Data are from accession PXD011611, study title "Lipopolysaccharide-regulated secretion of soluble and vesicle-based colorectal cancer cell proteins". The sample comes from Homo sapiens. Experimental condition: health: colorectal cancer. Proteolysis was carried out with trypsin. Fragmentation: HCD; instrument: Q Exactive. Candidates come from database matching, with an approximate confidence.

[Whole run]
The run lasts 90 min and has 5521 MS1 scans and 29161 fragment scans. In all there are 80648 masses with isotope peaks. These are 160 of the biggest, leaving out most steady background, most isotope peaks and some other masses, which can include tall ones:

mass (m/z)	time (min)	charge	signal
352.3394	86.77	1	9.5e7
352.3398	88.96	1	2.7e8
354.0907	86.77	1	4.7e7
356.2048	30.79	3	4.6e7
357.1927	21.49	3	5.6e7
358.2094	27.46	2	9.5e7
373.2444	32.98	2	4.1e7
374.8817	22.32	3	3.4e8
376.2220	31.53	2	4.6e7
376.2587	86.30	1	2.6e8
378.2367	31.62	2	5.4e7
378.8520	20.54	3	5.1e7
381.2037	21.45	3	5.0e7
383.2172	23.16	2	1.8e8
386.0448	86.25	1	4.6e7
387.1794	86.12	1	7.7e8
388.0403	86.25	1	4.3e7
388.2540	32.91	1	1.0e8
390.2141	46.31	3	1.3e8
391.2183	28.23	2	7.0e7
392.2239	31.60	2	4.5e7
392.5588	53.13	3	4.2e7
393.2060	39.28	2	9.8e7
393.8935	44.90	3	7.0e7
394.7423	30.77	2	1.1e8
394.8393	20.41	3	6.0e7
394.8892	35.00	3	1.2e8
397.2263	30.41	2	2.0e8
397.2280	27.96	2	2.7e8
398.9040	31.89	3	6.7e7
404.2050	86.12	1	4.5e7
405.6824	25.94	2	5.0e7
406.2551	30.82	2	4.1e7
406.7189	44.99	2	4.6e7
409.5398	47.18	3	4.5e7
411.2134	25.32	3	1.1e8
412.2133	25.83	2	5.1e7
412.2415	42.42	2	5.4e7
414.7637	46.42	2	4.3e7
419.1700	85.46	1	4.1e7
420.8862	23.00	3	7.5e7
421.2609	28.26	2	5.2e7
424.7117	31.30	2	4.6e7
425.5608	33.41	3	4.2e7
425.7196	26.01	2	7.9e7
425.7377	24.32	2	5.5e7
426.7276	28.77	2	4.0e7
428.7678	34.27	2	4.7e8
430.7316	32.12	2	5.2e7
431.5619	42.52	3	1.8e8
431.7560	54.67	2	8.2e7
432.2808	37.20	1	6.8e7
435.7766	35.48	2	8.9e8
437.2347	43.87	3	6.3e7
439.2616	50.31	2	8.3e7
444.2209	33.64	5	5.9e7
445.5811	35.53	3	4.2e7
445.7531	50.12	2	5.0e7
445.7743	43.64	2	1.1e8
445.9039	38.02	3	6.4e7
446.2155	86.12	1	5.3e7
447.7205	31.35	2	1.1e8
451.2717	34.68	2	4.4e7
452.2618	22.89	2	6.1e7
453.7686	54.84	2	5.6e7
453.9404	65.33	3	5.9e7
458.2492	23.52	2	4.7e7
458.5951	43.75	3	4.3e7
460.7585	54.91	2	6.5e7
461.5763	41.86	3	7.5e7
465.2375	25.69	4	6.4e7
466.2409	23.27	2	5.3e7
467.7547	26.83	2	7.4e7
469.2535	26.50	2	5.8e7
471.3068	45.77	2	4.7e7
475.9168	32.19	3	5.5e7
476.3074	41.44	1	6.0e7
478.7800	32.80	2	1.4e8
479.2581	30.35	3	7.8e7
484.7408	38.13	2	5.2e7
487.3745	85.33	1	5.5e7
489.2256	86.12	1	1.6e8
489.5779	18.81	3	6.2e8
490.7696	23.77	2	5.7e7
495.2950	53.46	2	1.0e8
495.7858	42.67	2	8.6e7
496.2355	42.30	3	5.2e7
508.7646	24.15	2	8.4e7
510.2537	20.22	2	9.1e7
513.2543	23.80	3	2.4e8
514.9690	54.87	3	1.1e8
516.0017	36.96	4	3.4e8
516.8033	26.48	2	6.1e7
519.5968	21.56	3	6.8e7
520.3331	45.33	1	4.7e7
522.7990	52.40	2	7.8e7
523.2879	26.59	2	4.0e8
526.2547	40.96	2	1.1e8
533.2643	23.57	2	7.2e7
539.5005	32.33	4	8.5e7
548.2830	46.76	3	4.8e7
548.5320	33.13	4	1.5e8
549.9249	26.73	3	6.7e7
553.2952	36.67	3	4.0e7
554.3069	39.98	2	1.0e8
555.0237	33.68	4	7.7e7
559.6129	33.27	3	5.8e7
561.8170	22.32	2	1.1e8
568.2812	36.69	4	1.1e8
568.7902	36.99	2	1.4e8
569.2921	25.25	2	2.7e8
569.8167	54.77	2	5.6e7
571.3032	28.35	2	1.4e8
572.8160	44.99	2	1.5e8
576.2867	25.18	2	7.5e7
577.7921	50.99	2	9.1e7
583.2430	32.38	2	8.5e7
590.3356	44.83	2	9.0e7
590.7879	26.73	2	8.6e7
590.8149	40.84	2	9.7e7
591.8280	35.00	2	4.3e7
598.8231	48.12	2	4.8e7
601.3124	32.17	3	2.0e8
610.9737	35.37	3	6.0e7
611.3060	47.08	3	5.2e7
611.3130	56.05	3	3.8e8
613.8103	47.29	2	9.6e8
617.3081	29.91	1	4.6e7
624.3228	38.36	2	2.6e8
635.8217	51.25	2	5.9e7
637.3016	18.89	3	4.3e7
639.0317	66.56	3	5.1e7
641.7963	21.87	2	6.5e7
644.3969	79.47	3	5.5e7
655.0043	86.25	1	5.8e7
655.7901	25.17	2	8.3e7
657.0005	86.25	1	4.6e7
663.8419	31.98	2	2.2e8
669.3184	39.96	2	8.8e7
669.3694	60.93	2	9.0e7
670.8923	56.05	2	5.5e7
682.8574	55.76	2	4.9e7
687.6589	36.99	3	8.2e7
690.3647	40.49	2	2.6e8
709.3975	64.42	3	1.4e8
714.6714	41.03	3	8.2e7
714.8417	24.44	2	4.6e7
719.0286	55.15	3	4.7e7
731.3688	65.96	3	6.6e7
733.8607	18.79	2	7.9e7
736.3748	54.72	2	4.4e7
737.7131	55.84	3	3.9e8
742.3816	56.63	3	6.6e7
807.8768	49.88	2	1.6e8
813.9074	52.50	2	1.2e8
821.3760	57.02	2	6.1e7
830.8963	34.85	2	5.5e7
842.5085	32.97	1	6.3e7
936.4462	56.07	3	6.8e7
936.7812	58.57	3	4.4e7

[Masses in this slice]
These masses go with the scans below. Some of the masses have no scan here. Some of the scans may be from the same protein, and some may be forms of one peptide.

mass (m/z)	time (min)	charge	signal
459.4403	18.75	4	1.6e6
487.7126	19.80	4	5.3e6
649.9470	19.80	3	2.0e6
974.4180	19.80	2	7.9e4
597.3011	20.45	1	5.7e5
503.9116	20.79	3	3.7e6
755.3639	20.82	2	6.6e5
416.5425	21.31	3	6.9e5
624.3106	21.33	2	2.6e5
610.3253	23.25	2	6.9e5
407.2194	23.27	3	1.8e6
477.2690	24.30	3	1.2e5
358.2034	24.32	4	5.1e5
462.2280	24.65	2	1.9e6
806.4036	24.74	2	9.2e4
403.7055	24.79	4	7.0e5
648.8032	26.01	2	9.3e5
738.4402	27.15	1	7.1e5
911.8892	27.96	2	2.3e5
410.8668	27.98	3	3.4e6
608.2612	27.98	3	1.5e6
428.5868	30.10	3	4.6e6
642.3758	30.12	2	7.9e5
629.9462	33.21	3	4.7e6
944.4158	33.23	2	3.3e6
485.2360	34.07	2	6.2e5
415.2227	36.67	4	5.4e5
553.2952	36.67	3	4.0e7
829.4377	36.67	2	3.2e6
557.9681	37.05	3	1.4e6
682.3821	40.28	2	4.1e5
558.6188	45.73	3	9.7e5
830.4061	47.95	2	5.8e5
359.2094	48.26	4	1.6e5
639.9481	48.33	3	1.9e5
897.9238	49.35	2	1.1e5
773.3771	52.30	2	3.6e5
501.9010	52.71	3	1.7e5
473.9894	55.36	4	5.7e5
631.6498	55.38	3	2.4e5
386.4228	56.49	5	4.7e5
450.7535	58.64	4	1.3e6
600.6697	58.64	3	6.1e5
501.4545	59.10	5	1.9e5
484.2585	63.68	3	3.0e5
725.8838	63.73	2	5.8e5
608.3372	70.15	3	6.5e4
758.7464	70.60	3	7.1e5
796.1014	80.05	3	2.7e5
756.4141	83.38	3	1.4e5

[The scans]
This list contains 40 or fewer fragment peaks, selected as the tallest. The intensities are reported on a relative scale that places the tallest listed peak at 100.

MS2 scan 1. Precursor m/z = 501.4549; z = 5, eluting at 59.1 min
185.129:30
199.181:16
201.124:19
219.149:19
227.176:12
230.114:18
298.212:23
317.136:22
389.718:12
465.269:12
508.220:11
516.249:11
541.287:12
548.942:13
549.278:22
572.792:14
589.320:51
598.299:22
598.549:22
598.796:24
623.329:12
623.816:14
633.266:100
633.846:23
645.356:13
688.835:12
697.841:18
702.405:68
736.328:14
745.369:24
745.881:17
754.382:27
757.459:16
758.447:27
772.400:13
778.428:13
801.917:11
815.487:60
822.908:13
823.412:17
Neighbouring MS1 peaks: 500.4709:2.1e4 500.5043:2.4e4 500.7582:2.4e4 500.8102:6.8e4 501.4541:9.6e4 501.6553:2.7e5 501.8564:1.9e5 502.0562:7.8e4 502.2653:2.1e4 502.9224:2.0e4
Assigned peaks:
ion	m/z
y_5 2+	317.136
b_10 2+	572.792
y_5	633.266
b_13-H2O 2+	745.369
b_13-NH3 2+	745.881
b_13 2+	754.382
b_14-H2O 2+	801.917
Interpretation: LPDERGPLEHLYSLHIPNC(cam)DK
Conf.: low, 60%
Source protein: Insulin-like growth factor-binding protein 2 (IGFBP2, P18065), if the peptide is right

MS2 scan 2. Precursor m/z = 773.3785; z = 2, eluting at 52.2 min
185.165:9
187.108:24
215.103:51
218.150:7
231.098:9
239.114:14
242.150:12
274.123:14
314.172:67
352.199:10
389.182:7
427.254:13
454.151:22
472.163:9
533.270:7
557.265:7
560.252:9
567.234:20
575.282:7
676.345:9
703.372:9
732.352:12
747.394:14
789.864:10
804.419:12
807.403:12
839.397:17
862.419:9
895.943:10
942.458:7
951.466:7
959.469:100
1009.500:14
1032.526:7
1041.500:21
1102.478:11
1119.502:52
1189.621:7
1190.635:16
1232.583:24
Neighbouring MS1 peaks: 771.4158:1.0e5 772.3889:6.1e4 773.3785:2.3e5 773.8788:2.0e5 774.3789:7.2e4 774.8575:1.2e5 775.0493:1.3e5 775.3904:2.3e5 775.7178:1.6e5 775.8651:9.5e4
Assigned peaks:
ion	m/z
a_2	187.108
b_2	215.103
y_2	218.150
internal-IC(cam)	274.123
b_3	314.172
b_4	427.254
y_10 2+	560.252
y_6	676.345
y_7	747.394
y_8	862.419
y_9	959.469
y_10-NH3	1102.478
y_10	1119.502
y_11	1232.583
Interpretation: DVVIC(cam)PDASLE(me)DAK
Conf.: moderate, 75%
Also possible: DVVIC(cam)PDASLED(me)AK (very low, 15%)
Source protein: Parkinson disease protein 7 (PARK7, Q99497)

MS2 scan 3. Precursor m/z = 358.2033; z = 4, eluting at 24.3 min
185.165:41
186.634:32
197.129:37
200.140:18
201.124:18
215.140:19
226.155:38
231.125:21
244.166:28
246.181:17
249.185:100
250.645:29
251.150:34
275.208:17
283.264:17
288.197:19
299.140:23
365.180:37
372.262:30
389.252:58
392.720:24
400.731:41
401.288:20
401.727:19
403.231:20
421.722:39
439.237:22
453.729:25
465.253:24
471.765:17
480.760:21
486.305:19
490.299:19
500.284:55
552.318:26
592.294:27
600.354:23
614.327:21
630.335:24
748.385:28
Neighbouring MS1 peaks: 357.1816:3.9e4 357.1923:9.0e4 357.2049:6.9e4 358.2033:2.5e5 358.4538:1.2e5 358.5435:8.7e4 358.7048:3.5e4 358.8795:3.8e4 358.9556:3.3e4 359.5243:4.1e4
Assigned peaks:
ion	m/z
y_3 2+	186.634
y_2	275.208
y_3	372.262
b_8 2+	400.731
b_9 2+	465.253
Interpretation: GGKHHLGLEEPKK
Conf.: high, 90%
Source protein: Insulin-like growth factor-binding protein 2 (IGFBP2, P18065)

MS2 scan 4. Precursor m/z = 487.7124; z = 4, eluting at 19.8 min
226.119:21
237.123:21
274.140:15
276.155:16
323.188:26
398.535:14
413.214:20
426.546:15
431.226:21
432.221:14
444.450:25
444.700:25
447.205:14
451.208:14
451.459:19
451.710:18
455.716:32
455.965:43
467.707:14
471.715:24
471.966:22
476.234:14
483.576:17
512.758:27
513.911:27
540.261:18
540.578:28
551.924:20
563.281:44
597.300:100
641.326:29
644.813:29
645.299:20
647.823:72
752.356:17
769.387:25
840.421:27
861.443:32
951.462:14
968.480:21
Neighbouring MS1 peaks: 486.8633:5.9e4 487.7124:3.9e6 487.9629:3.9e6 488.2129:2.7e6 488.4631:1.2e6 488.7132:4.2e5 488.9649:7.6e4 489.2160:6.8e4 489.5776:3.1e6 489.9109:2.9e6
Assigned peaks:
ion	m/z
y_2	276.155
y_5 2+	323.188
y_7 2+	431.226
precursor-CH4SO 4+	471.715
precursor-CH4SO 4+ iso1	471.966
y_8 2+	512.758
y_13 3+	513.911
y_14 3+	551.924
y_9 2+	563.281
y_10 2+	644.813
y_7	861.443
Interpretation: M(ox)M(ox)NGGHYTYSENRVEK
Conf.: very high, 99%
Source protein: Parkinson disease protein 7 (PARK7, Q99497)

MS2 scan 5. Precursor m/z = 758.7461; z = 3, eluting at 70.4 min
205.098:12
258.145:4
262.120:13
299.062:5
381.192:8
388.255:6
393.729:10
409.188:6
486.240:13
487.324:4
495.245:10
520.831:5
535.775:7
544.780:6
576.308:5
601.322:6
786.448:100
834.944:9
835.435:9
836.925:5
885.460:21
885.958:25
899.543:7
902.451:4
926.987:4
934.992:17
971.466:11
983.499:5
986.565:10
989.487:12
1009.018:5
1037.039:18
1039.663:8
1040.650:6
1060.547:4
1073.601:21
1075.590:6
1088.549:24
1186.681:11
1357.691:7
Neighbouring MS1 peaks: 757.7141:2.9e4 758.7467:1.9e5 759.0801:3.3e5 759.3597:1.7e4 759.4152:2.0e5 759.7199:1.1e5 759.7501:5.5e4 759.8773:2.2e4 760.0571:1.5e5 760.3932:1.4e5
Assigned peaks:
ion	m/z
y_7 2+	393.729
b_8-H2O 2+	486.240
b_8 2+	495.245
b_9-H2O 2+	535.775
b_9 2+	544.780
y_5	576.308
b_10 2+	601.322
y_7	786.448
y_8	899.543
b_7	902.451
b_8-H2O	971.466
y_9	986.565
b_8	989.487
y_10	1073.601
b_9	1088.549
y_11	1186.681
b_12-H2O	1357.691
Interpretation: NRLFQENSVLSSLPLNSLSR
Conf.: high, 90%
Source protein: Renin receptor (ATP6AP2, O75787)

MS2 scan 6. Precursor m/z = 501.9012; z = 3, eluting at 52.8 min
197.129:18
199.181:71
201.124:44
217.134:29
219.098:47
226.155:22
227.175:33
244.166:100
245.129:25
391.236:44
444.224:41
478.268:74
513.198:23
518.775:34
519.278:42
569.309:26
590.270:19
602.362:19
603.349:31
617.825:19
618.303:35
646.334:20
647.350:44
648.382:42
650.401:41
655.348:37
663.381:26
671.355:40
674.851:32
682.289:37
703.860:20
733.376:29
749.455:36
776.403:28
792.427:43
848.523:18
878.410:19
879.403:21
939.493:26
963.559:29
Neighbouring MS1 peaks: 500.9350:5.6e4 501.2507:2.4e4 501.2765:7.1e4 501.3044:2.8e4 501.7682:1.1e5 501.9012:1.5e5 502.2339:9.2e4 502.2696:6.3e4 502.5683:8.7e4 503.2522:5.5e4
Assigned peaks:
ion	m/z
b_4	513.198
y_5	682.289
y_7	878.410
Interpretation: YGYEIPVDM(ox)LC(cam)K
Conf.: high, 90%
Source protein: Proteasome subunit alpha type-6 (PSMA6, P60900)

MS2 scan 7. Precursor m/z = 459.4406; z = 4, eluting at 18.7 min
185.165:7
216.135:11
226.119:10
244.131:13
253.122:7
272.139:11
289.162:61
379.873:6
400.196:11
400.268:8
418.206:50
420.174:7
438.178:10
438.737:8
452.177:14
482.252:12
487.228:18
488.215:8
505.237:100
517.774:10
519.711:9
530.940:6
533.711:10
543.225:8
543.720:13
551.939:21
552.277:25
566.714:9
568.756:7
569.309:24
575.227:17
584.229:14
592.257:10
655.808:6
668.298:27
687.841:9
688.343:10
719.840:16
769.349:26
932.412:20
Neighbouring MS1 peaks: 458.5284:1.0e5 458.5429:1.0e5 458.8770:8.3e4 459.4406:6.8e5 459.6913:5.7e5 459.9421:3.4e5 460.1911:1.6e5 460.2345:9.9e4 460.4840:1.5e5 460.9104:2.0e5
Assigned peaks:
ion	m/z
a_2	216.135
b_2-H2O	226.119
b_2	244.131
y_4 2+	253.122
y_2-NH3	272.139
y_2	289.162
y_3-H2O	400.196
y_3	418.206
b_8 2+	452.177
y_4-H2O	487.228
y_4-NH3	488.215
y_4	505.237
b_9 2+	533.711
b_10-H2O 2+	575.227
b_10 2+	584.229
y_10 2+	592.257
y_5	668.298
y_6	769.349
y_7	932.412
Interpretation: DKM(ox)M(ox)NGGHYTYSENR
Conf.: very high, 99%
Source protein: Parkinson disease protein 7 (PARK7, Q99497)

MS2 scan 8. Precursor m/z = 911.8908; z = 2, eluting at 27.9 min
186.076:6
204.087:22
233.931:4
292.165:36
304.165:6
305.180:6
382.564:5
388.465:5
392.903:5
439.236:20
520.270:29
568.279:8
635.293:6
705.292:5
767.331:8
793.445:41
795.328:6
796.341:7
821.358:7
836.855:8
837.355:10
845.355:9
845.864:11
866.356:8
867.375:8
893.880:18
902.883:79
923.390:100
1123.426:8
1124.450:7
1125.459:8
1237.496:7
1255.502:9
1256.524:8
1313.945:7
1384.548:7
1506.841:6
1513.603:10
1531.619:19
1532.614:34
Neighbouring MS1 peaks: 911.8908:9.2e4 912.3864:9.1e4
Assigned peaks:
ion	m/z
b_2	292.165
y_3	305.180
b_3	439.236
y_6	520.270
b_4	568.279
y_7	635.293
y_8	795.328
y_15-H2O 2+	821.358
y_9	866.356
precursor-H2O 2+	902.883
y_10	923.390
y_11-H2O	1123.426
y_11-NH3	1124.450
y_11-NH3 iso1	1125.459
y_12-H2O	1237.496
y_12	1255.502
y_13	1384.548
y_14-H2O	1513.603
y_14	1531.619
y_14 iso1	1532.614
Interpretation: YKFENW(diox)GAC(cam)DGGTGTK
Conf.: high, 90%
Source protein: Midkine (MDK, P21741)

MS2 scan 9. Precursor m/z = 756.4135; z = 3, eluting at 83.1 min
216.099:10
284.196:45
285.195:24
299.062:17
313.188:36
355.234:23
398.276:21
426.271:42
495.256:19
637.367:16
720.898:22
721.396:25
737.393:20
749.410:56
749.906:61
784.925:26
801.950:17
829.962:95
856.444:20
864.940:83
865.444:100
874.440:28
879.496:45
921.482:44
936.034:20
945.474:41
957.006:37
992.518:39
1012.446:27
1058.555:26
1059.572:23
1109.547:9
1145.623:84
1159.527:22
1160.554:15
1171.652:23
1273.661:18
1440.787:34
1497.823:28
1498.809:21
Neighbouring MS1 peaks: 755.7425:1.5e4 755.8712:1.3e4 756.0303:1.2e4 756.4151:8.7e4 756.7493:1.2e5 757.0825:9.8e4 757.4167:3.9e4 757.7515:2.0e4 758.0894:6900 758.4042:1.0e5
Assigned peaks:
ion	m/z
b_3	284.196
b_4	355.234
a_5	398.276
b_5	426.271
y_5	495.256
y_14 2+	720.898
y_14 2+ iso1	721.396
y_7	737.393
y_15 2+	749.410
y_15 2+ iso1	749.906
y_16 2+	784.925
y_17 2+	864.940
y_17 2+ iso1	865.444
y_8	874.440
y_18 2+	921.482
y_9	945.474
y_19 2+	957.006
y_20 2+	992.518
y_10	1058.555
y_11	1171.652
y_14	1440.787
y_15	1497.823
Interpretation: GLIAAIC(cam)AGPTALLAHEIGFGSK
Conf.: very high, 99%
Source protein: Parkinson disease protein 7 (PARK7, Q99497)

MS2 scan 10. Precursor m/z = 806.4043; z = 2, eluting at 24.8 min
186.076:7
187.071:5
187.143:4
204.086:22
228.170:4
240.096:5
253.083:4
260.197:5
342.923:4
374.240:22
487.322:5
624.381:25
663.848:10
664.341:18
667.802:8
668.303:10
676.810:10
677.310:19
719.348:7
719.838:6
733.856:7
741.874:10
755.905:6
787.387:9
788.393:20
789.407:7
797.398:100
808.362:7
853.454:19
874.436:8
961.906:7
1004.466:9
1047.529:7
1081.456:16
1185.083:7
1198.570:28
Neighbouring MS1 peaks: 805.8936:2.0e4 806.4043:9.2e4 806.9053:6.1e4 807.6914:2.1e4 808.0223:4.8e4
Assigned peaks:
ion	m/z
b_2	187.071
internal-VK	228.170
y_2	260.197
y_3	374.240
y_4	487.322
y_5	624.381
y_11 2+	663.848
b_12-H2O 2+	667.802
b_12-NH3 2+	668.303
b_12 2+	676.810
y_13 2+	741.874
precursor-H2O 2+	797.398
y_7	853.454
y_10	1198.570
Interpretation: EGVKTEN(deam)NDHINLK
Conf.: high, 95%
Source protein: Small ubiquitin-related modifier 2 (SUMO2, P61956)

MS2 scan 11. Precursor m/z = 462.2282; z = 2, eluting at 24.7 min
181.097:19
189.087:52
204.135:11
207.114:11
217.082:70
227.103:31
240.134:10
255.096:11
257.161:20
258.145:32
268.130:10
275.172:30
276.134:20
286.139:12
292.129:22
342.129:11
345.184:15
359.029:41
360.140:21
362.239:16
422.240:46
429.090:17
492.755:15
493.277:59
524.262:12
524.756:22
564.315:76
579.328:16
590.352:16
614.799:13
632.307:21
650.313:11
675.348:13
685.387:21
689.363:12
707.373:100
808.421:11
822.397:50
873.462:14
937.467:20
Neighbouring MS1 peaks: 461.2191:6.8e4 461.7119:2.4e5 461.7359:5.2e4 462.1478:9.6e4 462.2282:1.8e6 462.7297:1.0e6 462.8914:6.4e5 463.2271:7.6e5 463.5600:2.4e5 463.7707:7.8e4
Assigned peaks:
ion	m/z
a_2	189.087
b_2	217.082
y_2-H2O	257.161
y_2-NH3	258.145
internal-E(me)AA-H2O	268.130
y_2	275.172
internal-FQ	276.134
internal-E(me)AA	286.139
b_3-H2O	342.129
y_6-H2O 2+	345.184
b_3	360.140
y_3	422.240
y_4	493.277
y_5	564.315
y_6-H2O	689.363
y_6	707.373
y_7	822.397
Interpretation: TDE(me)AAFQK
Conf.: high, 90%
Source protein: Protein S100-A4 (S100A4, P26447)

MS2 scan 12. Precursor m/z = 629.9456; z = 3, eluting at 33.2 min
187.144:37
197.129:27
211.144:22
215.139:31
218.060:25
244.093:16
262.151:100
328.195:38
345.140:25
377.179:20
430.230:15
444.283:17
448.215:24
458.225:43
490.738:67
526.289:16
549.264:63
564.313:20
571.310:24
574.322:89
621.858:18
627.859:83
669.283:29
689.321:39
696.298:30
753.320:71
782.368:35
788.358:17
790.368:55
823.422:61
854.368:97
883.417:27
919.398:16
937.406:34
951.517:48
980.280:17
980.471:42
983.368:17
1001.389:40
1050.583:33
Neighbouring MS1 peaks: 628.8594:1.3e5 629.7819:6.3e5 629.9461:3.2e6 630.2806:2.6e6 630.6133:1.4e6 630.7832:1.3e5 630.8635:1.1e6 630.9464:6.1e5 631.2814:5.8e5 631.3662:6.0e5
Assigned peaks:
ion	m/z
a_2	187.144
b_2-H2O	197.129
b_2	215.139
internal-GC(cam)	218.060
internal-EN	244.093
y_2	262.151
internal-TEN	345.140
y_3	377.179
a_4	430.230
y_4	448.215
b_4	458.225
y_5	549.264
b_5	571.310
y_7-CH4SO	689.321
y_6	696.298
y_7	753.320
b_7	788.358
y_8-CH4SO	790.368
y_8	854.368
y_9-CH4SO	937.406
Interpretation: ITENIGC(cam)VM(ox)TGM(ox)TADSR
Conf.: very high, 99%
Source protein: Proteasome subunit alpha type-6 (PSMA6, P60900)

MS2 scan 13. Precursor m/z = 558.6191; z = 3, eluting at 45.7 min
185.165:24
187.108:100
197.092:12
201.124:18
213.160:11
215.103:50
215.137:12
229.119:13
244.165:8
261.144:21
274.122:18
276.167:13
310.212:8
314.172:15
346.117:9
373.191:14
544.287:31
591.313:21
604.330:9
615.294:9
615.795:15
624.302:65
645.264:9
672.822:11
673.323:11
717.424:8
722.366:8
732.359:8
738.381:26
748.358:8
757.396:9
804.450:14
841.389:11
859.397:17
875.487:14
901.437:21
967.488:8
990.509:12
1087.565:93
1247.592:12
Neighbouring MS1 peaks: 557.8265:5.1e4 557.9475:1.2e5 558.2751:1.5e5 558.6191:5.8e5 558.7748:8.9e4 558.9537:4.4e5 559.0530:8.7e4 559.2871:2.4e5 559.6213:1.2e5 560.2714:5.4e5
Assigned peaks:
ion	m/z
internal-VI-CO	185.165
a_2	187.108
b_2-H2O	197.092
internal-SL	201.124
internal-VI	213.160
b_2	215.103
internal-IC(cam)	274.122
b_3	314.172
internal-VIC(cam)	373.191
y_10 2+	544.287
y_5	604.330
y_11-H2O 2+	615.294
y_11-NH3 2+	615.795
y_11 2+	624.302
y_6	717.424
y_7	804.450
y_8	875.487
y_9	990.509
y_10	1087.565
y_11	1247.592
Interpretation: DVVIC(cam)PDASLE(me)DAKK
Conf.: moderate, 70%
Also possible: DVVIC(cam)PDASLED(me)AKK (very low, 10%); DVVIC(cam)PDASLEDAK(me)K (very low, 5%)
Source protein: Parkinson disease protein 7 (PARK7, Q99497)

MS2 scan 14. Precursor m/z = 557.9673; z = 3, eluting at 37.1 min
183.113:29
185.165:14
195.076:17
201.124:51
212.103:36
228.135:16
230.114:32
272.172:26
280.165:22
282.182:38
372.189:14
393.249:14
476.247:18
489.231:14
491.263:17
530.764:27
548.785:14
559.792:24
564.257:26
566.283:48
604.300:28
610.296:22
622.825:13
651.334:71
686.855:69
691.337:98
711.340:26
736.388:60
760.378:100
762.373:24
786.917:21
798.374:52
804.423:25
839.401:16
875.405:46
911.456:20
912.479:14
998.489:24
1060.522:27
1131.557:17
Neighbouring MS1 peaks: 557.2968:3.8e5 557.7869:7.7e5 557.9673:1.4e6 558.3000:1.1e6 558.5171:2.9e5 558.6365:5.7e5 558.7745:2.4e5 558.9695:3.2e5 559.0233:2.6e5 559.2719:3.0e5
Assigned peaks:
ion	m/z
b_2-H2O	183.113
b_2	201.124
internal-VQ	228.135
b_3-H2O	282.182
internal-AGKD	372.189
y_14 3+	491.263
y_9 2+	530.764
y_4	564.257
y_10 2+	566.283
y_11 2+	622.825
y_12 2+	651.334
y_13 2+	686.855
y_14 2+	736.388
y_6	760.378
y_15 2+	786.917
y_7	875.405
y_9	1060.522
y_10	1131.557
Interpretation: VTVAGLAGKDPVQC(cam)SR(me)
Conf.: high, 85%
Source protein: Parkinson disease protein 7 (PARK7, Q99497)

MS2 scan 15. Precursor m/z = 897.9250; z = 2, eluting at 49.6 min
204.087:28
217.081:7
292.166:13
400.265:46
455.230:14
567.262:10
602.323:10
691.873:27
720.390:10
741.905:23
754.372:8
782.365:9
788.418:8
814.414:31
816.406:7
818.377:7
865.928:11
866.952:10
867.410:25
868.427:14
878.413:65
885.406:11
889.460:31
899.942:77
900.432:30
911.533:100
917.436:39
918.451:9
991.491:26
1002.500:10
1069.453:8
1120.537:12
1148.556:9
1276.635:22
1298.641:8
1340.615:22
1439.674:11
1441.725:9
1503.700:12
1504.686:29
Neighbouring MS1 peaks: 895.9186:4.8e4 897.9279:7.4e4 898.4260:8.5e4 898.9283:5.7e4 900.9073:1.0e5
Assigned peaks:
ion	m/z
b_2	292.166
b_3	455.230
y_4	567.262
y_7-CH4SO	814.414
y_13 2+	816.406
precursor-CH4SO 2+	865.928
y_7	878.413
b_7	917.436
y_8	991.491
y_9	1120.537
y_11	1340.615
y_12	1503.700
Interpretation: YKYGYEIPVDM(ox)LC(cam)K
Conf.: very high, 99%
Source protein: Proteasome subunit alpha type-6 (PSMA6, P60900)

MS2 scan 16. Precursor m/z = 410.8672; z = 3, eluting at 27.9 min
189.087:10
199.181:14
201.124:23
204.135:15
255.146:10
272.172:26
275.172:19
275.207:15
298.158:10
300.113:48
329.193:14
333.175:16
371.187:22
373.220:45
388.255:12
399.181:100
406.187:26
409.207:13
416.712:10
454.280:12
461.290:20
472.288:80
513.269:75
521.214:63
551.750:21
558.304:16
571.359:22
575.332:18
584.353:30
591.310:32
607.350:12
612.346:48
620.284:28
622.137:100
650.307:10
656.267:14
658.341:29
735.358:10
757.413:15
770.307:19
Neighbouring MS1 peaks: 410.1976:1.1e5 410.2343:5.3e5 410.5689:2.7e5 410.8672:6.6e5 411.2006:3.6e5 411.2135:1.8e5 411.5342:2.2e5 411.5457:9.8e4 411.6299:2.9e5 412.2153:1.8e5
Assigned peaks:
ion	m/z
y_2	275.207
b_2	300.113
a_3	371.187
b_3	399.181
y_6 2+	416.712
y_3	461.290
y_4-NH3	558.304
y_4	575.332
b_5	656.267
y_5	735.358
b_6	770.307
Interpretation: C(pyrocam)RVPC(cam)NWKK
Conf.: moderate, 75%
Source protein: Midkine (MDK, P21741), if the peptide is right

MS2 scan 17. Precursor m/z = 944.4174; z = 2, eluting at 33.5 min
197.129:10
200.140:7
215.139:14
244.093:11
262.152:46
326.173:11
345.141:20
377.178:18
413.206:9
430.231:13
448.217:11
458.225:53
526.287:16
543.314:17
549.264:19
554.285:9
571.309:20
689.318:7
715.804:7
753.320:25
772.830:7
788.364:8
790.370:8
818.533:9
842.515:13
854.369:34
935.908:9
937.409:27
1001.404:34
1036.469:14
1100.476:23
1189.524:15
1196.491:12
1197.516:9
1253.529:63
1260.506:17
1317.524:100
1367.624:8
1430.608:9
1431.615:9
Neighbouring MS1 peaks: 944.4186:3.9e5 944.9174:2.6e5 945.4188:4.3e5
Same neutral mass as scan 12, in a different charge state and at about the same time. The peaks in common include that scan's b_5, b_7, y_2, y_3, y_4, y_5, y_7 and y_8.
Assigned peaks:
ion	m/z
b_2-H2O	197.129
b_2	215.139
internal-EN	244.093
y_2	262.152
b_3-H2O	326.173
internal-TEN	345.141
y_3	377.178
a_4	430.231
y_4	448.217
b_4	458.225
a_5	543.314
y_5	549.264
b_5-NH3	554.285
b_5	571.309
y_7-CH4SO	689.318
y_13 2+	715.804
y_7	753.320
y_14 2+	772.830
b_7	788.364
y_8-CH4SO	790.370
y_8	854.369
precursor-NH3 2+	935.908
y_9-CH4SO	937.409
y_9	1001.404
y_10-CH4SO	1036.469
y_10	1100.476
y_12-CH4SO	1253.529
y_11	1260.506
y_12	1317.524
y_13	1430.608
y_13 iso1	1431.615
Interpretation: ITENIGC(cam)VM(ox)TGM(ox)TADSR
Conf.: very high, 99%
Source protein: Proteasome subunit alpha type-6 (PSMA6, P60900)

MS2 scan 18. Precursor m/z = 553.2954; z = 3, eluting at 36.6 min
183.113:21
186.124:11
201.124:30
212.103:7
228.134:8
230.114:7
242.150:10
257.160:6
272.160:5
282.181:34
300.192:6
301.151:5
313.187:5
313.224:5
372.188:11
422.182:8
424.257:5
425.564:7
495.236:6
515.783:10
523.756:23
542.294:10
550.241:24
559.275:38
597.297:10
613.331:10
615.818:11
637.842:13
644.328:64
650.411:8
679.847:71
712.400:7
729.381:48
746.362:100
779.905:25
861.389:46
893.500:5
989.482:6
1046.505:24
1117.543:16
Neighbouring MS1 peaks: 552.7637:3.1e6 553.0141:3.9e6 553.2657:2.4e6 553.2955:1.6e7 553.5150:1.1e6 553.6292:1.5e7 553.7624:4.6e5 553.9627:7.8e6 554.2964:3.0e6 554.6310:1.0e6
Relative to scan 14, this peptide measures about 14.02 Da lighter. Recurring here: that scan's b_2. Moved by the same mass, divided by the ion's charge: scan 14's y_4 to 550.241, y_6 to 746.362, y_7 to 861.389, y_9 to 1046.505, y_9 2+ to 523.756.
Assigned peaks:
ion	m/z
b_2-H2O	183.113
internal-GK	186.124
b_2	201.124
internal-VQ	228.134
internal-AGL	242.150
internal-AGK	257.160
internal-TVA	272.160
b_3-H2O	282.181
b_3	300.192
internal-GKD	301.151
internal-AGLA	313.187
internal-AGKD	372.188
y_3	422.182
y_9 2+	523.756
y_4	550.241
y_10 2+	559.275
y_11 2+	615.818
y_12 2+	644.328
y_13 2+	679.847
y_14 2+	729.381
y_6	746.362
y_15 2+	779.905
y_7	861.389
y_8	989.482
y_9	1046.505
y_10	1117.543
Interpretation: VTVAGLAGKDPVQC(cam)SR
Conf.: very high, 99%
Source protein: Parkinson disease protein 7 (PARK7, Q99497)

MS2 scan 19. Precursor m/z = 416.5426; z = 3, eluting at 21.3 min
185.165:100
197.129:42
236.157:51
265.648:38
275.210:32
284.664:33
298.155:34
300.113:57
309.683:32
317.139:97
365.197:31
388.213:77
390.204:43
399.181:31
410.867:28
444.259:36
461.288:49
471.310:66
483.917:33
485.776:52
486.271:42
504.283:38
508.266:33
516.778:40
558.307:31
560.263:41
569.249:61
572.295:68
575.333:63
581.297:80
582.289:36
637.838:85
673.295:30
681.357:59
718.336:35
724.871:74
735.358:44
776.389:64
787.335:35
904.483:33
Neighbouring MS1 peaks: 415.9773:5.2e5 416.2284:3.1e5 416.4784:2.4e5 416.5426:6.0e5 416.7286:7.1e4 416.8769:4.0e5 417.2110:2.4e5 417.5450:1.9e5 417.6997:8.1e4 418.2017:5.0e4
Assigned peaks:
ion	m/z
y_2	275.210
b_2-NH3	300.113
b_2	317.139
a_3	388.213
b_3-NH3	399.181
precursor-NH3 3+	410.867
y_3-NH3	444.259
y_3	461.288
y_4-NH3	558.307
y_4	575.333
b_5	673.295
y_5-NH3	718.336
y_5	735.358
b_6	787.335
Interpretation: C(cam)RVPC(cam)NWKK
Conf.: very high, 99%
Source protein: Midkine (MDK, P21741)

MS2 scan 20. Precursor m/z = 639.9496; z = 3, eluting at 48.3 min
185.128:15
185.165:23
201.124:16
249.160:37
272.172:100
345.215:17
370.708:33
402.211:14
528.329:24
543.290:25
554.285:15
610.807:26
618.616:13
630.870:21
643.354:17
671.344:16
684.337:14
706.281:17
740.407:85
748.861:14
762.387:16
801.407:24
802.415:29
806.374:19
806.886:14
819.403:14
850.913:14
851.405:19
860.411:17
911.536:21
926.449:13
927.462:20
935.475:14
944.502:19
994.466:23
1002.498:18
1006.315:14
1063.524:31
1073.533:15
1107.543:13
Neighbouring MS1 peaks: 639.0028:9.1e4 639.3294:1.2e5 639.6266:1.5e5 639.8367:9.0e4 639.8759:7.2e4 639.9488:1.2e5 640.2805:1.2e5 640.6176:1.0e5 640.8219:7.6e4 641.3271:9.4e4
Assigned peaks:
ion	m/z
y_2	272.172
y_6 2+	370.708
y_4	528.329
y_10 2+	610.807
precursor-CH4SO 3+	618.616
y_5	643.354
y_11 2+	684.337
y_6	740.407
y_12 2+	748.861
y_8-NH3	927.462
y_8	944.502
y_9	1073.533
Interpretation: M(ox)C(cam)NEFFEGFPDKQPR
Conf.: very high, 99%
Source protein: Protein S100-A4 (S100A4, P26447)

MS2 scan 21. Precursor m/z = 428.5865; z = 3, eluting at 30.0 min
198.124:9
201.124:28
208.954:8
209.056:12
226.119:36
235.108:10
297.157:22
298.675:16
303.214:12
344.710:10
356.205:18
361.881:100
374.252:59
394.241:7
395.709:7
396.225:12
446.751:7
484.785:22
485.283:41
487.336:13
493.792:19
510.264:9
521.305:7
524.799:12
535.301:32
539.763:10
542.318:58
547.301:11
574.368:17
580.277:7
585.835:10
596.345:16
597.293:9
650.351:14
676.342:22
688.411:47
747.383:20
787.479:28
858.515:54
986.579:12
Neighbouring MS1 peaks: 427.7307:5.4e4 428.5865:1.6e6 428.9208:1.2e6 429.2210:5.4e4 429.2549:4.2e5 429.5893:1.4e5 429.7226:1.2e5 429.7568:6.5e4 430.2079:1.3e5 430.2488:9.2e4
Assigned peaks:
ion	m/z
internal-PQ-CO	198.124
b_2	201.124
internal-PQ	226.119
internal-PQA	297.157
y_2	303.214
y_6 2+	344.710
y_10 3+	361.881
y_3	374.252
y_7 2+	394.241
internal-PQAV	396.225
y_9-H2O 2+	484.785
y_9-NH3 2+	485.283
y_4	487.336
y_9 2+	493.792
internal-PQAVN	510.264
y_10 2+	542.318
y_5	574.368
y_11 2+	585.835
b_6	596.345
y_6	688.411
y_7	787.479
y_8	858.515
y_9	986.579
Interpretation: LSPQAVNSIAKR
Conf.: very high, 99%
Source protein: Sorcin (SRI, P30626)

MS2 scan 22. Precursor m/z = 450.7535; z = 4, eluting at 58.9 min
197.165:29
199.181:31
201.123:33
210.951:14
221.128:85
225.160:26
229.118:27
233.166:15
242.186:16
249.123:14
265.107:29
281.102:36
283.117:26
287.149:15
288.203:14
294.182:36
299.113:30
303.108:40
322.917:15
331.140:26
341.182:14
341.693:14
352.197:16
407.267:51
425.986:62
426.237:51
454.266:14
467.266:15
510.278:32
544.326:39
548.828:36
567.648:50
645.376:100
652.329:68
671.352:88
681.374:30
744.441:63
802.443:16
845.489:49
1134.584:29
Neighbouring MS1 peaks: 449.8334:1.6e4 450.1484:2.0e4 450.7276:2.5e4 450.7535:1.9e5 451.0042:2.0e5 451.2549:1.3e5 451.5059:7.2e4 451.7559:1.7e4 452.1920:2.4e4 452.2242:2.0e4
Assigned peaks:
ion	m/z
y_2	294.182
internal-PDK	341.182
internal-THL	352.197
y_3	407.267
y_15 4+	425.986
b_8-NH3 2+	426.237
internal-PDKL	454.266
y_9 2+	510.278
y_4	544.326
y_15 3+	567.648
y_5	645.376
y_6	744.441
y_14 2+	802.443
y_7	845.489
y_10	1134.584
Interpretation: VPDKLLDSSTVTHLFK
Conf.: very high, 99%
Source protein: Proteasome subunit alpha type-6 (PSMA6, P60900)

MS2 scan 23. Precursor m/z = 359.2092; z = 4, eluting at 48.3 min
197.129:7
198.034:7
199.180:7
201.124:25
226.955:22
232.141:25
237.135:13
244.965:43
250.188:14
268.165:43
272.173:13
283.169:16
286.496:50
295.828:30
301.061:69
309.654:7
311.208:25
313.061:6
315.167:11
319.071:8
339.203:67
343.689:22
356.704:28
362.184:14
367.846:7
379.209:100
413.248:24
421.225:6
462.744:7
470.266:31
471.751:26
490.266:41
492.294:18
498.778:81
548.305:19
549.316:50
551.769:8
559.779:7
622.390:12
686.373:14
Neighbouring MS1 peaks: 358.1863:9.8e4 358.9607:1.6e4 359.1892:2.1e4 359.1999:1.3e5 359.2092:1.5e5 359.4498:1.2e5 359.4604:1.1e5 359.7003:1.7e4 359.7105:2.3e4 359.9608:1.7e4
Assigned peaks:
ion	m/z
b_3	268.165
y_2	272.173
y_4 2+	283.169
a_4	311.208
b_4	339.203
y_5 2+	356.704
y_6 2+	413.248
y_7 2+	470.266
y_8-NH3 2+	490.266
y_8 2+	498.778
y_9 2+	548.305
Interpretation: PGLAVGNLFHRPR
Conf.: very high, 99%
Source protein: Renin receptor (ATP6AP2, O75787)

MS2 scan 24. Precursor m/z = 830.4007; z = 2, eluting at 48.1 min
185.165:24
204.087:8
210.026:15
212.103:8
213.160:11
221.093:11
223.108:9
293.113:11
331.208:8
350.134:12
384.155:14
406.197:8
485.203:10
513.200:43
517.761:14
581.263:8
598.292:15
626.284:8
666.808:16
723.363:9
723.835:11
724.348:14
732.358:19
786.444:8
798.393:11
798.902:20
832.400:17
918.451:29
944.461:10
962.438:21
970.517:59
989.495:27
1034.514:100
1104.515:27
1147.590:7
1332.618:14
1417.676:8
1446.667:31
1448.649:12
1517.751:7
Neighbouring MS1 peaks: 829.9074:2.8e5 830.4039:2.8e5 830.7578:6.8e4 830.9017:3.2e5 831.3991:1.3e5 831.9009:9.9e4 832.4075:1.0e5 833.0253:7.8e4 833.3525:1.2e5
Assigned peaks:
ion	m/z
b_2	221.093
internal-GYE	350.134
b_3	384.155
internal-YEI	406.197
a_4	485.203
b_4	513.200
y_8 2+	517.761
a_5	598.292
b_5	626.284
y_5	723.363
y_8-CH4SO	970.517
y_8	1034.514
y_9	1147.590
Interpretation: YGYEIPVDM(ox)LC(cam)KR
Conf.: high, 90%
Source protein: Proteasome subunit alpha type-6 (PSMA6, P60900)

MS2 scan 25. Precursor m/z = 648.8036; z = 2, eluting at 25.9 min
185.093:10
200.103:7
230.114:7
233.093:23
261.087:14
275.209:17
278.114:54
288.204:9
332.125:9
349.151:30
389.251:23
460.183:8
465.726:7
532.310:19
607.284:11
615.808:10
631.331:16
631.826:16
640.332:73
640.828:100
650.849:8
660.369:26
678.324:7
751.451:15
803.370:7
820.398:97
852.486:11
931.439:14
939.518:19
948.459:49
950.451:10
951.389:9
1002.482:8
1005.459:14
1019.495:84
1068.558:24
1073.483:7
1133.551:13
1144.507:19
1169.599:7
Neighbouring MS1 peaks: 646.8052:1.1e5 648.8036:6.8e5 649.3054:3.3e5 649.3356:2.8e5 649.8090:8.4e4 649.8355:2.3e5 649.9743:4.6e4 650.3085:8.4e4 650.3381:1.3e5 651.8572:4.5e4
Assigned peaks:
ion	m/z
internal-AQ	200.103
b_2-NH3	261.087
b_2	278.114
y_2	288.204
b_3-NH3	332.125
b_3	349.151
y_3	389.251
b_4-NH3	460.183
y_7-H2O 2+	465.726
y_4	532.310
y_5	660.369
y_6-NH3	803.370
y_6	820.398
y_7-NH3	931.439
y_7	948.459
y_8	1019.495
Interpretation: YNAQC(cam)QE(me)TIR
Conf.: high, 90%
Source protein: Midkine (MDK, P21741)

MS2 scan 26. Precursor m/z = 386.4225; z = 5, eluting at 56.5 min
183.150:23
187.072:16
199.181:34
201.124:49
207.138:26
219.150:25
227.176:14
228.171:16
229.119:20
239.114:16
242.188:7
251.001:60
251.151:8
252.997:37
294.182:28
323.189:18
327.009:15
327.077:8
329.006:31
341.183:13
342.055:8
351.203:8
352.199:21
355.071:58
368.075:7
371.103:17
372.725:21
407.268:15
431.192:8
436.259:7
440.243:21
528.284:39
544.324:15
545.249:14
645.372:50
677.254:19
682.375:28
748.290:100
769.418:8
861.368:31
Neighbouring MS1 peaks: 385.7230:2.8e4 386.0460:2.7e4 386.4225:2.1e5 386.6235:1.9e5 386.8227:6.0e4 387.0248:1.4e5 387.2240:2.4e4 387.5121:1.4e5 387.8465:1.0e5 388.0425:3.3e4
Against scan 22, the neutral mass is about 128.09 Da heavier. Recurring here: that scan's y_2, y_3, y_4 and y_5.
Assigned peaks:
ion	m/z
b_2	228.171
y_2	294.182
y_5 2+	323.189
y_6 2+	372.725
y_3	407.268
y_4	544.324
y_5	645.372
Interpretation: KVPDKLLDSSTVTHLFK
Conf.: high, 90%
Source protein: Proteasome subunit alpha type-6 (PSMA6, P60900)

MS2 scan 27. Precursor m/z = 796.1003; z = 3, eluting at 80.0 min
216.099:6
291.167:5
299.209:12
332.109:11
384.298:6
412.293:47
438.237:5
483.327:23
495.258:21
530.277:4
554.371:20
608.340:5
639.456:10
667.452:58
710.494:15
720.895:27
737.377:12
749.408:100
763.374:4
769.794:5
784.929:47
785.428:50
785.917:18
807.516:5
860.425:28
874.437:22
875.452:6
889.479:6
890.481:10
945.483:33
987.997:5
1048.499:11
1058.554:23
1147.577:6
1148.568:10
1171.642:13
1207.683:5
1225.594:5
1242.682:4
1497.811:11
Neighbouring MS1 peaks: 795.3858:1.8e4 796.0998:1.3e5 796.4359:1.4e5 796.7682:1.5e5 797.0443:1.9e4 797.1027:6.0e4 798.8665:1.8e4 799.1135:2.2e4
Against scan 9, the neutral mass is about 119.06 Da heavier. Recurring here: scan 9's y_8, y_9, y_10, y_11, y_14 2+, y_15, y_15 2+ and y_16 2+.
Assigned peaks:
ion	m/z
y_3	291.167
b_3	299.209
a_4	384.298
b_4	412.293
y_4	438.237
b_5	483.327
y_5	495.258
b_6	554.371
y_6	608.340
a_7	639.456
b_7	667.452
y_14 2+	720.895
y_7	737.377
y_15 2+	749.408
y_16 2+	784.929
y_16 2+ iso1	785.428
y_17 2+	860.425
y_8	874.437
b_9	889.479
y_9	945.483
y_20 2+	987.997
y_10	1058.554
y_11	1171.642
y_12	1242.682
y_15	1497.811
Interpretation: KGLIAAIC(triox)AGPTALLAHEIGFGSK
Conf.: high, 90%
Source protein: Parkinson disease protein 7 (PARK7, Q99497)

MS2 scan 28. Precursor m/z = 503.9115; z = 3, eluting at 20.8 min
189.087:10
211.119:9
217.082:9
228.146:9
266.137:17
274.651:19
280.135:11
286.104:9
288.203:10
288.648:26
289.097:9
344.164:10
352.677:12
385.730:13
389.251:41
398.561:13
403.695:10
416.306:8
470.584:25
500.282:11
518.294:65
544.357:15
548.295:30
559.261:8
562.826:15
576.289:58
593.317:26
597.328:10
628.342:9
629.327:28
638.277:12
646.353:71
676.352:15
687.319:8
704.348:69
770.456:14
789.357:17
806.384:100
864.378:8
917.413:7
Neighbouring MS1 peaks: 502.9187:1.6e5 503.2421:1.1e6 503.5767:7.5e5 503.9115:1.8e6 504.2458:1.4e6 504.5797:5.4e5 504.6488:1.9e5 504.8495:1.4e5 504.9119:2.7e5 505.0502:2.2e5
Assigned peaks:
ion	m/z
b_2-NH3	211.119
b_2	228.146
b_5-NH3 2+	280.135
y_2	288.203
b_5 2+	288.648
internal-QC(cam)	289.097
b_6-NH3 2+	344.164
b_6 2+	352.677
y_3	389.251
y_6 2+	403.695
y_4-H2O	500.282
y_4	518.294
a_5	548.295
b_5-NH3	559.261
b_5	576.289
y_5-H2O	628.342
y_5-NH3	629.327
y_5	646.353
a_6	676.352
b_6-NH3	687.319
b_6	704.348
y_6-NH3	789.357
y_6	806.384
b_7	864.378
y_7-NH3	917.413
Interpretation: ARYNAQC(cam)QETIR
Conf.: very high, 99%
Source protein: Midkine (MDK, P21741)

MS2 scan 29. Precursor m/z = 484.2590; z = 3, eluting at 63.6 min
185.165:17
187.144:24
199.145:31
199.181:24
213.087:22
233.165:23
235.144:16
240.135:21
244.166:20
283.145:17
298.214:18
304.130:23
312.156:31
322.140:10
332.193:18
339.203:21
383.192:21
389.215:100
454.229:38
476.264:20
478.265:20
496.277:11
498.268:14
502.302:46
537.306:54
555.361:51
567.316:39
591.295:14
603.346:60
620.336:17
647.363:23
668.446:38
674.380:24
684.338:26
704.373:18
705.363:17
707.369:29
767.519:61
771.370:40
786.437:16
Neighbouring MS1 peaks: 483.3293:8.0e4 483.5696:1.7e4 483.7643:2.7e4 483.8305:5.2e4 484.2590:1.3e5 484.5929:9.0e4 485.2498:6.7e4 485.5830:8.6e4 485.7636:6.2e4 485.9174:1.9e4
Assigned peaks:
ion	m/z
b_5-H2O	478.265
b_5	496.277
y_5	537.306
b_6	567.316
y_6	684.338
y_7-CH4SO	707.369
y_7	771.370
Interpretation: IPDVAALSM(ox)GFSVK
Conf.: high, 90%
Source protein: Renin receptor (ATP6AP2, O75787)
Apparently also in the isolation window: VVVLGLLPR, 2+, precursor 483.33. Ions: b_2 199.145, b_3 298.214, y_5 555.361, y_6 668.446, y_7 767.519

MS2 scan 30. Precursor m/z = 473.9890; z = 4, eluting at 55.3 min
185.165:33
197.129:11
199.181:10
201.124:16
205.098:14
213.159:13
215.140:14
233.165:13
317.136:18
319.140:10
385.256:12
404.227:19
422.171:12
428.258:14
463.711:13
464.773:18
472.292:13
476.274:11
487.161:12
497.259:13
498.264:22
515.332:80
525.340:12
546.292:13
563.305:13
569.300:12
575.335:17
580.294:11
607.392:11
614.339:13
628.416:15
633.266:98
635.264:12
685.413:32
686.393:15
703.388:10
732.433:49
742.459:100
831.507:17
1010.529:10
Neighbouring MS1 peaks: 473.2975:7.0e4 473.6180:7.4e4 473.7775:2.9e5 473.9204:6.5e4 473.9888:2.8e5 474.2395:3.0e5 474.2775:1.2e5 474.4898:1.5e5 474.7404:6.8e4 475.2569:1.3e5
Assigned peaks:
ion	m/z
y_5 2+	317.136
y_3	422.171
y_14 3+	580.294
y_5	633.266
b_9	1010.529
Interpretation: GPLEHLYSLHIPNC(cam)DK
Conf.: high, 90%
Source protein: Insulin-like growth factor-binding protein 2 (IGFBP2, P18065)

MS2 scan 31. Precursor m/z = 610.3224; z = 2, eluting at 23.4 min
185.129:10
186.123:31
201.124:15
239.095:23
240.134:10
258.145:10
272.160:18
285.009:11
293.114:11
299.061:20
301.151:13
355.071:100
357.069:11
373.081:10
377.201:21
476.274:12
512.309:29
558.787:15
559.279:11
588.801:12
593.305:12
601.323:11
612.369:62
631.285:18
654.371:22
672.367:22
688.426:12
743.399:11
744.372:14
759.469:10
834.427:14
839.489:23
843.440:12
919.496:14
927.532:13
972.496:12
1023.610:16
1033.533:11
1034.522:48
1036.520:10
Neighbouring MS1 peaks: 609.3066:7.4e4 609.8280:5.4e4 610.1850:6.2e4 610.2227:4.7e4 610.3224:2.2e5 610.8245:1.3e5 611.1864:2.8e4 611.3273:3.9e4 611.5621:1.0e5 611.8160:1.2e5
Assigned peaks:
ion	m/z
b_2	186.123
y_2-H2O	258.145
b_3	301.151
y_3	377.201
y_4	476.274
precursor-H2O 2+	601.323
b_6	631.285
y_6	688.426
b_7	744.372
y_7	759.469
b_8	843.440
y_8	919.496
y_9	1034.522
Interpretation: GKDC(cam)AVIVTQ(deam)K
Conf.: very high, 98%
Source protein: Proteasome subunit alpha type-6 (PSMA6, P60900)

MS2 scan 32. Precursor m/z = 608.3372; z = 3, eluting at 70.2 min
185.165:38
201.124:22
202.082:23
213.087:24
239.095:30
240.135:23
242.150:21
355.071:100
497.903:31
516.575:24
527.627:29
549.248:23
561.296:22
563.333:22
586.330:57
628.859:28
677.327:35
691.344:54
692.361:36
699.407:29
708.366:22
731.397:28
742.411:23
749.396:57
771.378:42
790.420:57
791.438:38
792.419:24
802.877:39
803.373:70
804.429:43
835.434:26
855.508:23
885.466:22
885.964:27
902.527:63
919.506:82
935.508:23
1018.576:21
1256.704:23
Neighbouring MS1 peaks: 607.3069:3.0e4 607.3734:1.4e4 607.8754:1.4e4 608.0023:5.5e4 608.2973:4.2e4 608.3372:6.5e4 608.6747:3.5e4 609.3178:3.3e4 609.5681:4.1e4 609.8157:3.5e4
Assigned peaks: nothing assigned
Interpretation: no confident match

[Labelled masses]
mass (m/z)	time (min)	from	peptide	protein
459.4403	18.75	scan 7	DKM(ox)M(ox)NGGHYTYSENR	PARK7
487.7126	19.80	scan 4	M(ox)M(ox)NGGHYTYSENRVEK	PARK7
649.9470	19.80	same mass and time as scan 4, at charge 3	M(ox)M(ox)NGGHYTYSENRVEK	PARK7
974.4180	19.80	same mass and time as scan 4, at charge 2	M(ox)M(ox)NGGHYTYSENRVEK	PARK7
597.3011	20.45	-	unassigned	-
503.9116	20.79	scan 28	ARYNAQC(cam)QETIR	MDK
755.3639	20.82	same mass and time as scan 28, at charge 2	ARYNAQC(cam)QETIR	MDK
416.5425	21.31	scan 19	C(cam)RVPC(cam)NWKK	MDK
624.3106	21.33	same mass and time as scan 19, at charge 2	C(cam)RVPC(cam)NWKK	MDK
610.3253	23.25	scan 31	GKDC(cam)AVIVTQ(deam)K	PSMA6
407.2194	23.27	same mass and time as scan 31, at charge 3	GKDC(cam)AVIVTQ(deam)K	PSMA6
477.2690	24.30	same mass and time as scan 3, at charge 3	GGKHHLGLEEPKK	IGFBP2
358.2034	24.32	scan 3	GGKHHLGLEEPKK	IGFBP2
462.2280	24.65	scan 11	TDE(me)AAFQK	S100A4
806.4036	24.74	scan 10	EGVKTEN(deam)NDHINLK	SUMO2
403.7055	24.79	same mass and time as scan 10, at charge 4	EGVKTEN(deam)NDHINLK	SUMO2
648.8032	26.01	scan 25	YNAQC(cam)QE(me)TIR	MDK
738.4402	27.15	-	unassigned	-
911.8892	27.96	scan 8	YKFENW(diox)GAC(cam)DGGTGTK	MDK
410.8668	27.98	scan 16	C(pyrocam)RVPC(cam)NWKK (uncertain)	MDK, if the peptide is right
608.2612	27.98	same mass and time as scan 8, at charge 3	YKFENW(diox)GAC(cam)DGGTGTK	MDK
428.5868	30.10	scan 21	LSPQAVNSIAKR	SRI
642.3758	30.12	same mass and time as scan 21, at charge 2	LSPQAVNSIAKR	SRI
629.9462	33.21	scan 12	ITENIGC(cam)VM(ox)TGM(ox)TADSR	PSMA6
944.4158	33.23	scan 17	ITENIGC(cam)VM(ox)TGM(ox)TADSR	PSMA6
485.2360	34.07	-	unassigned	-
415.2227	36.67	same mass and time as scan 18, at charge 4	VTVAGLAGKDPVQC(cam)SR	PARK7
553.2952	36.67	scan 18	VTVAGLAGKDPVQC(cam)SR	PARK7
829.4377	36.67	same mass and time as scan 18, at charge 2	VTVAGLAGKDPVQC(cam)SR	PARK7
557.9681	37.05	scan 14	VTVAGLAGKDPVQC(cam)SR(me)	PARK7
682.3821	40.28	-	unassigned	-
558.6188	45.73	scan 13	DVVIC(cam)PDASLE(me)DAKK (site uncertain)	PARK7
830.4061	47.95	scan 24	YGYEIPVDM(ox)LC(cam)KR	PSMA6
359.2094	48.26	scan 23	PGLAVGNLFHRPR	ATP6AP2
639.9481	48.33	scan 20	M(ox)C(cam)NEFFEGFPDKQPR	S100A4
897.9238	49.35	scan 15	YKYGYEIPVDM(ox)LC(cam)K	PSMA6
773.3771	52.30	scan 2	DVVIC(cam)PDASLE(me)DAK (site uncertain)	PARK7
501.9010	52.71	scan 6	YGYEIPVDM(ox)LC(cam)K	PSMA6
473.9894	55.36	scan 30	GPLEHLYSLHIPNC(cam)DK	IGFBP2
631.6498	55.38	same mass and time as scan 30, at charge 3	GPLEHLYSLHIPNC(cam)DK	IGFBP2
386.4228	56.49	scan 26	KVPDKLLDSSTVTHLFK	PSMA6
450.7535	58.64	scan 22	VPDKLLDSSTVTHLFK	PSMA6
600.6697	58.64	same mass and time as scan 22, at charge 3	VPDKLLDSSTVTHLFK	PSMA6
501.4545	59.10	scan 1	LPDERGPLEHLYSLHIPNC(cam)DK (uncertain)	IGFBP2, if the peptide is right
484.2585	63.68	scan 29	IPDVAALSM(ox)GFSVK	ATP6AP2
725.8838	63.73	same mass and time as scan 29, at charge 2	IPDVAALSM(ox)GFSVK	ATP6AP2
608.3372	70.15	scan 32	unassigned	-
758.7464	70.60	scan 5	NRLFQENSVLSSLPLNSLSR	ATP6AP2
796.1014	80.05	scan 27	KGLIAAIC(triox)AGPTALLAHEIGFGSK	PARK7
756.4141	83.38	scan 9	GLIAAIC(cam)AGPTALLAHEIGFGSK	PARK7

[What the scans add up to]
- Scans 2, 4, 7, 9, 13, 14, 18 and 27: 7 peptides of Parkinson disease protein 7 (PARK7, Q99497). These scans cover residues 33-63, 99-122 and 131-148 of its 189 residues.
- Scans 3 and 30: 2 peptides of Insulin-like growth factor-binding protein 2 (IGFBP2, P18065). These scans cover residues 205-217 and 248-263 of its 325 residues. Scan 1 may belong here too.
- Scans 5, 23 and 29: 3 peptides of Renin receptor (ATP6AP2, O75787). These scans cover residues 42-55, 61-73 and 156-175 of its 350 residues.
- Scans 6, 12, 15, 17, 22, 24, 26 and 31: 7 peptides of Proteasome subunit alpha type-6 (PSMA6, P60900). These scans cover residues 44-88 and 103-117 of its 246 residues.
- Scans 8, 19, 25 and 28: 4 peptides of Midkine (MDK, P21741). These scans cover residues 70-78, 86-101 and 110-121 of its 143 residues. Scan 16 may belong here too.
- Scans 11 and 20: 2 peptides of Protein S100-A4 (S100A4, P26447). These scans cover residues 50-57 and 85-99 of its 101 residues.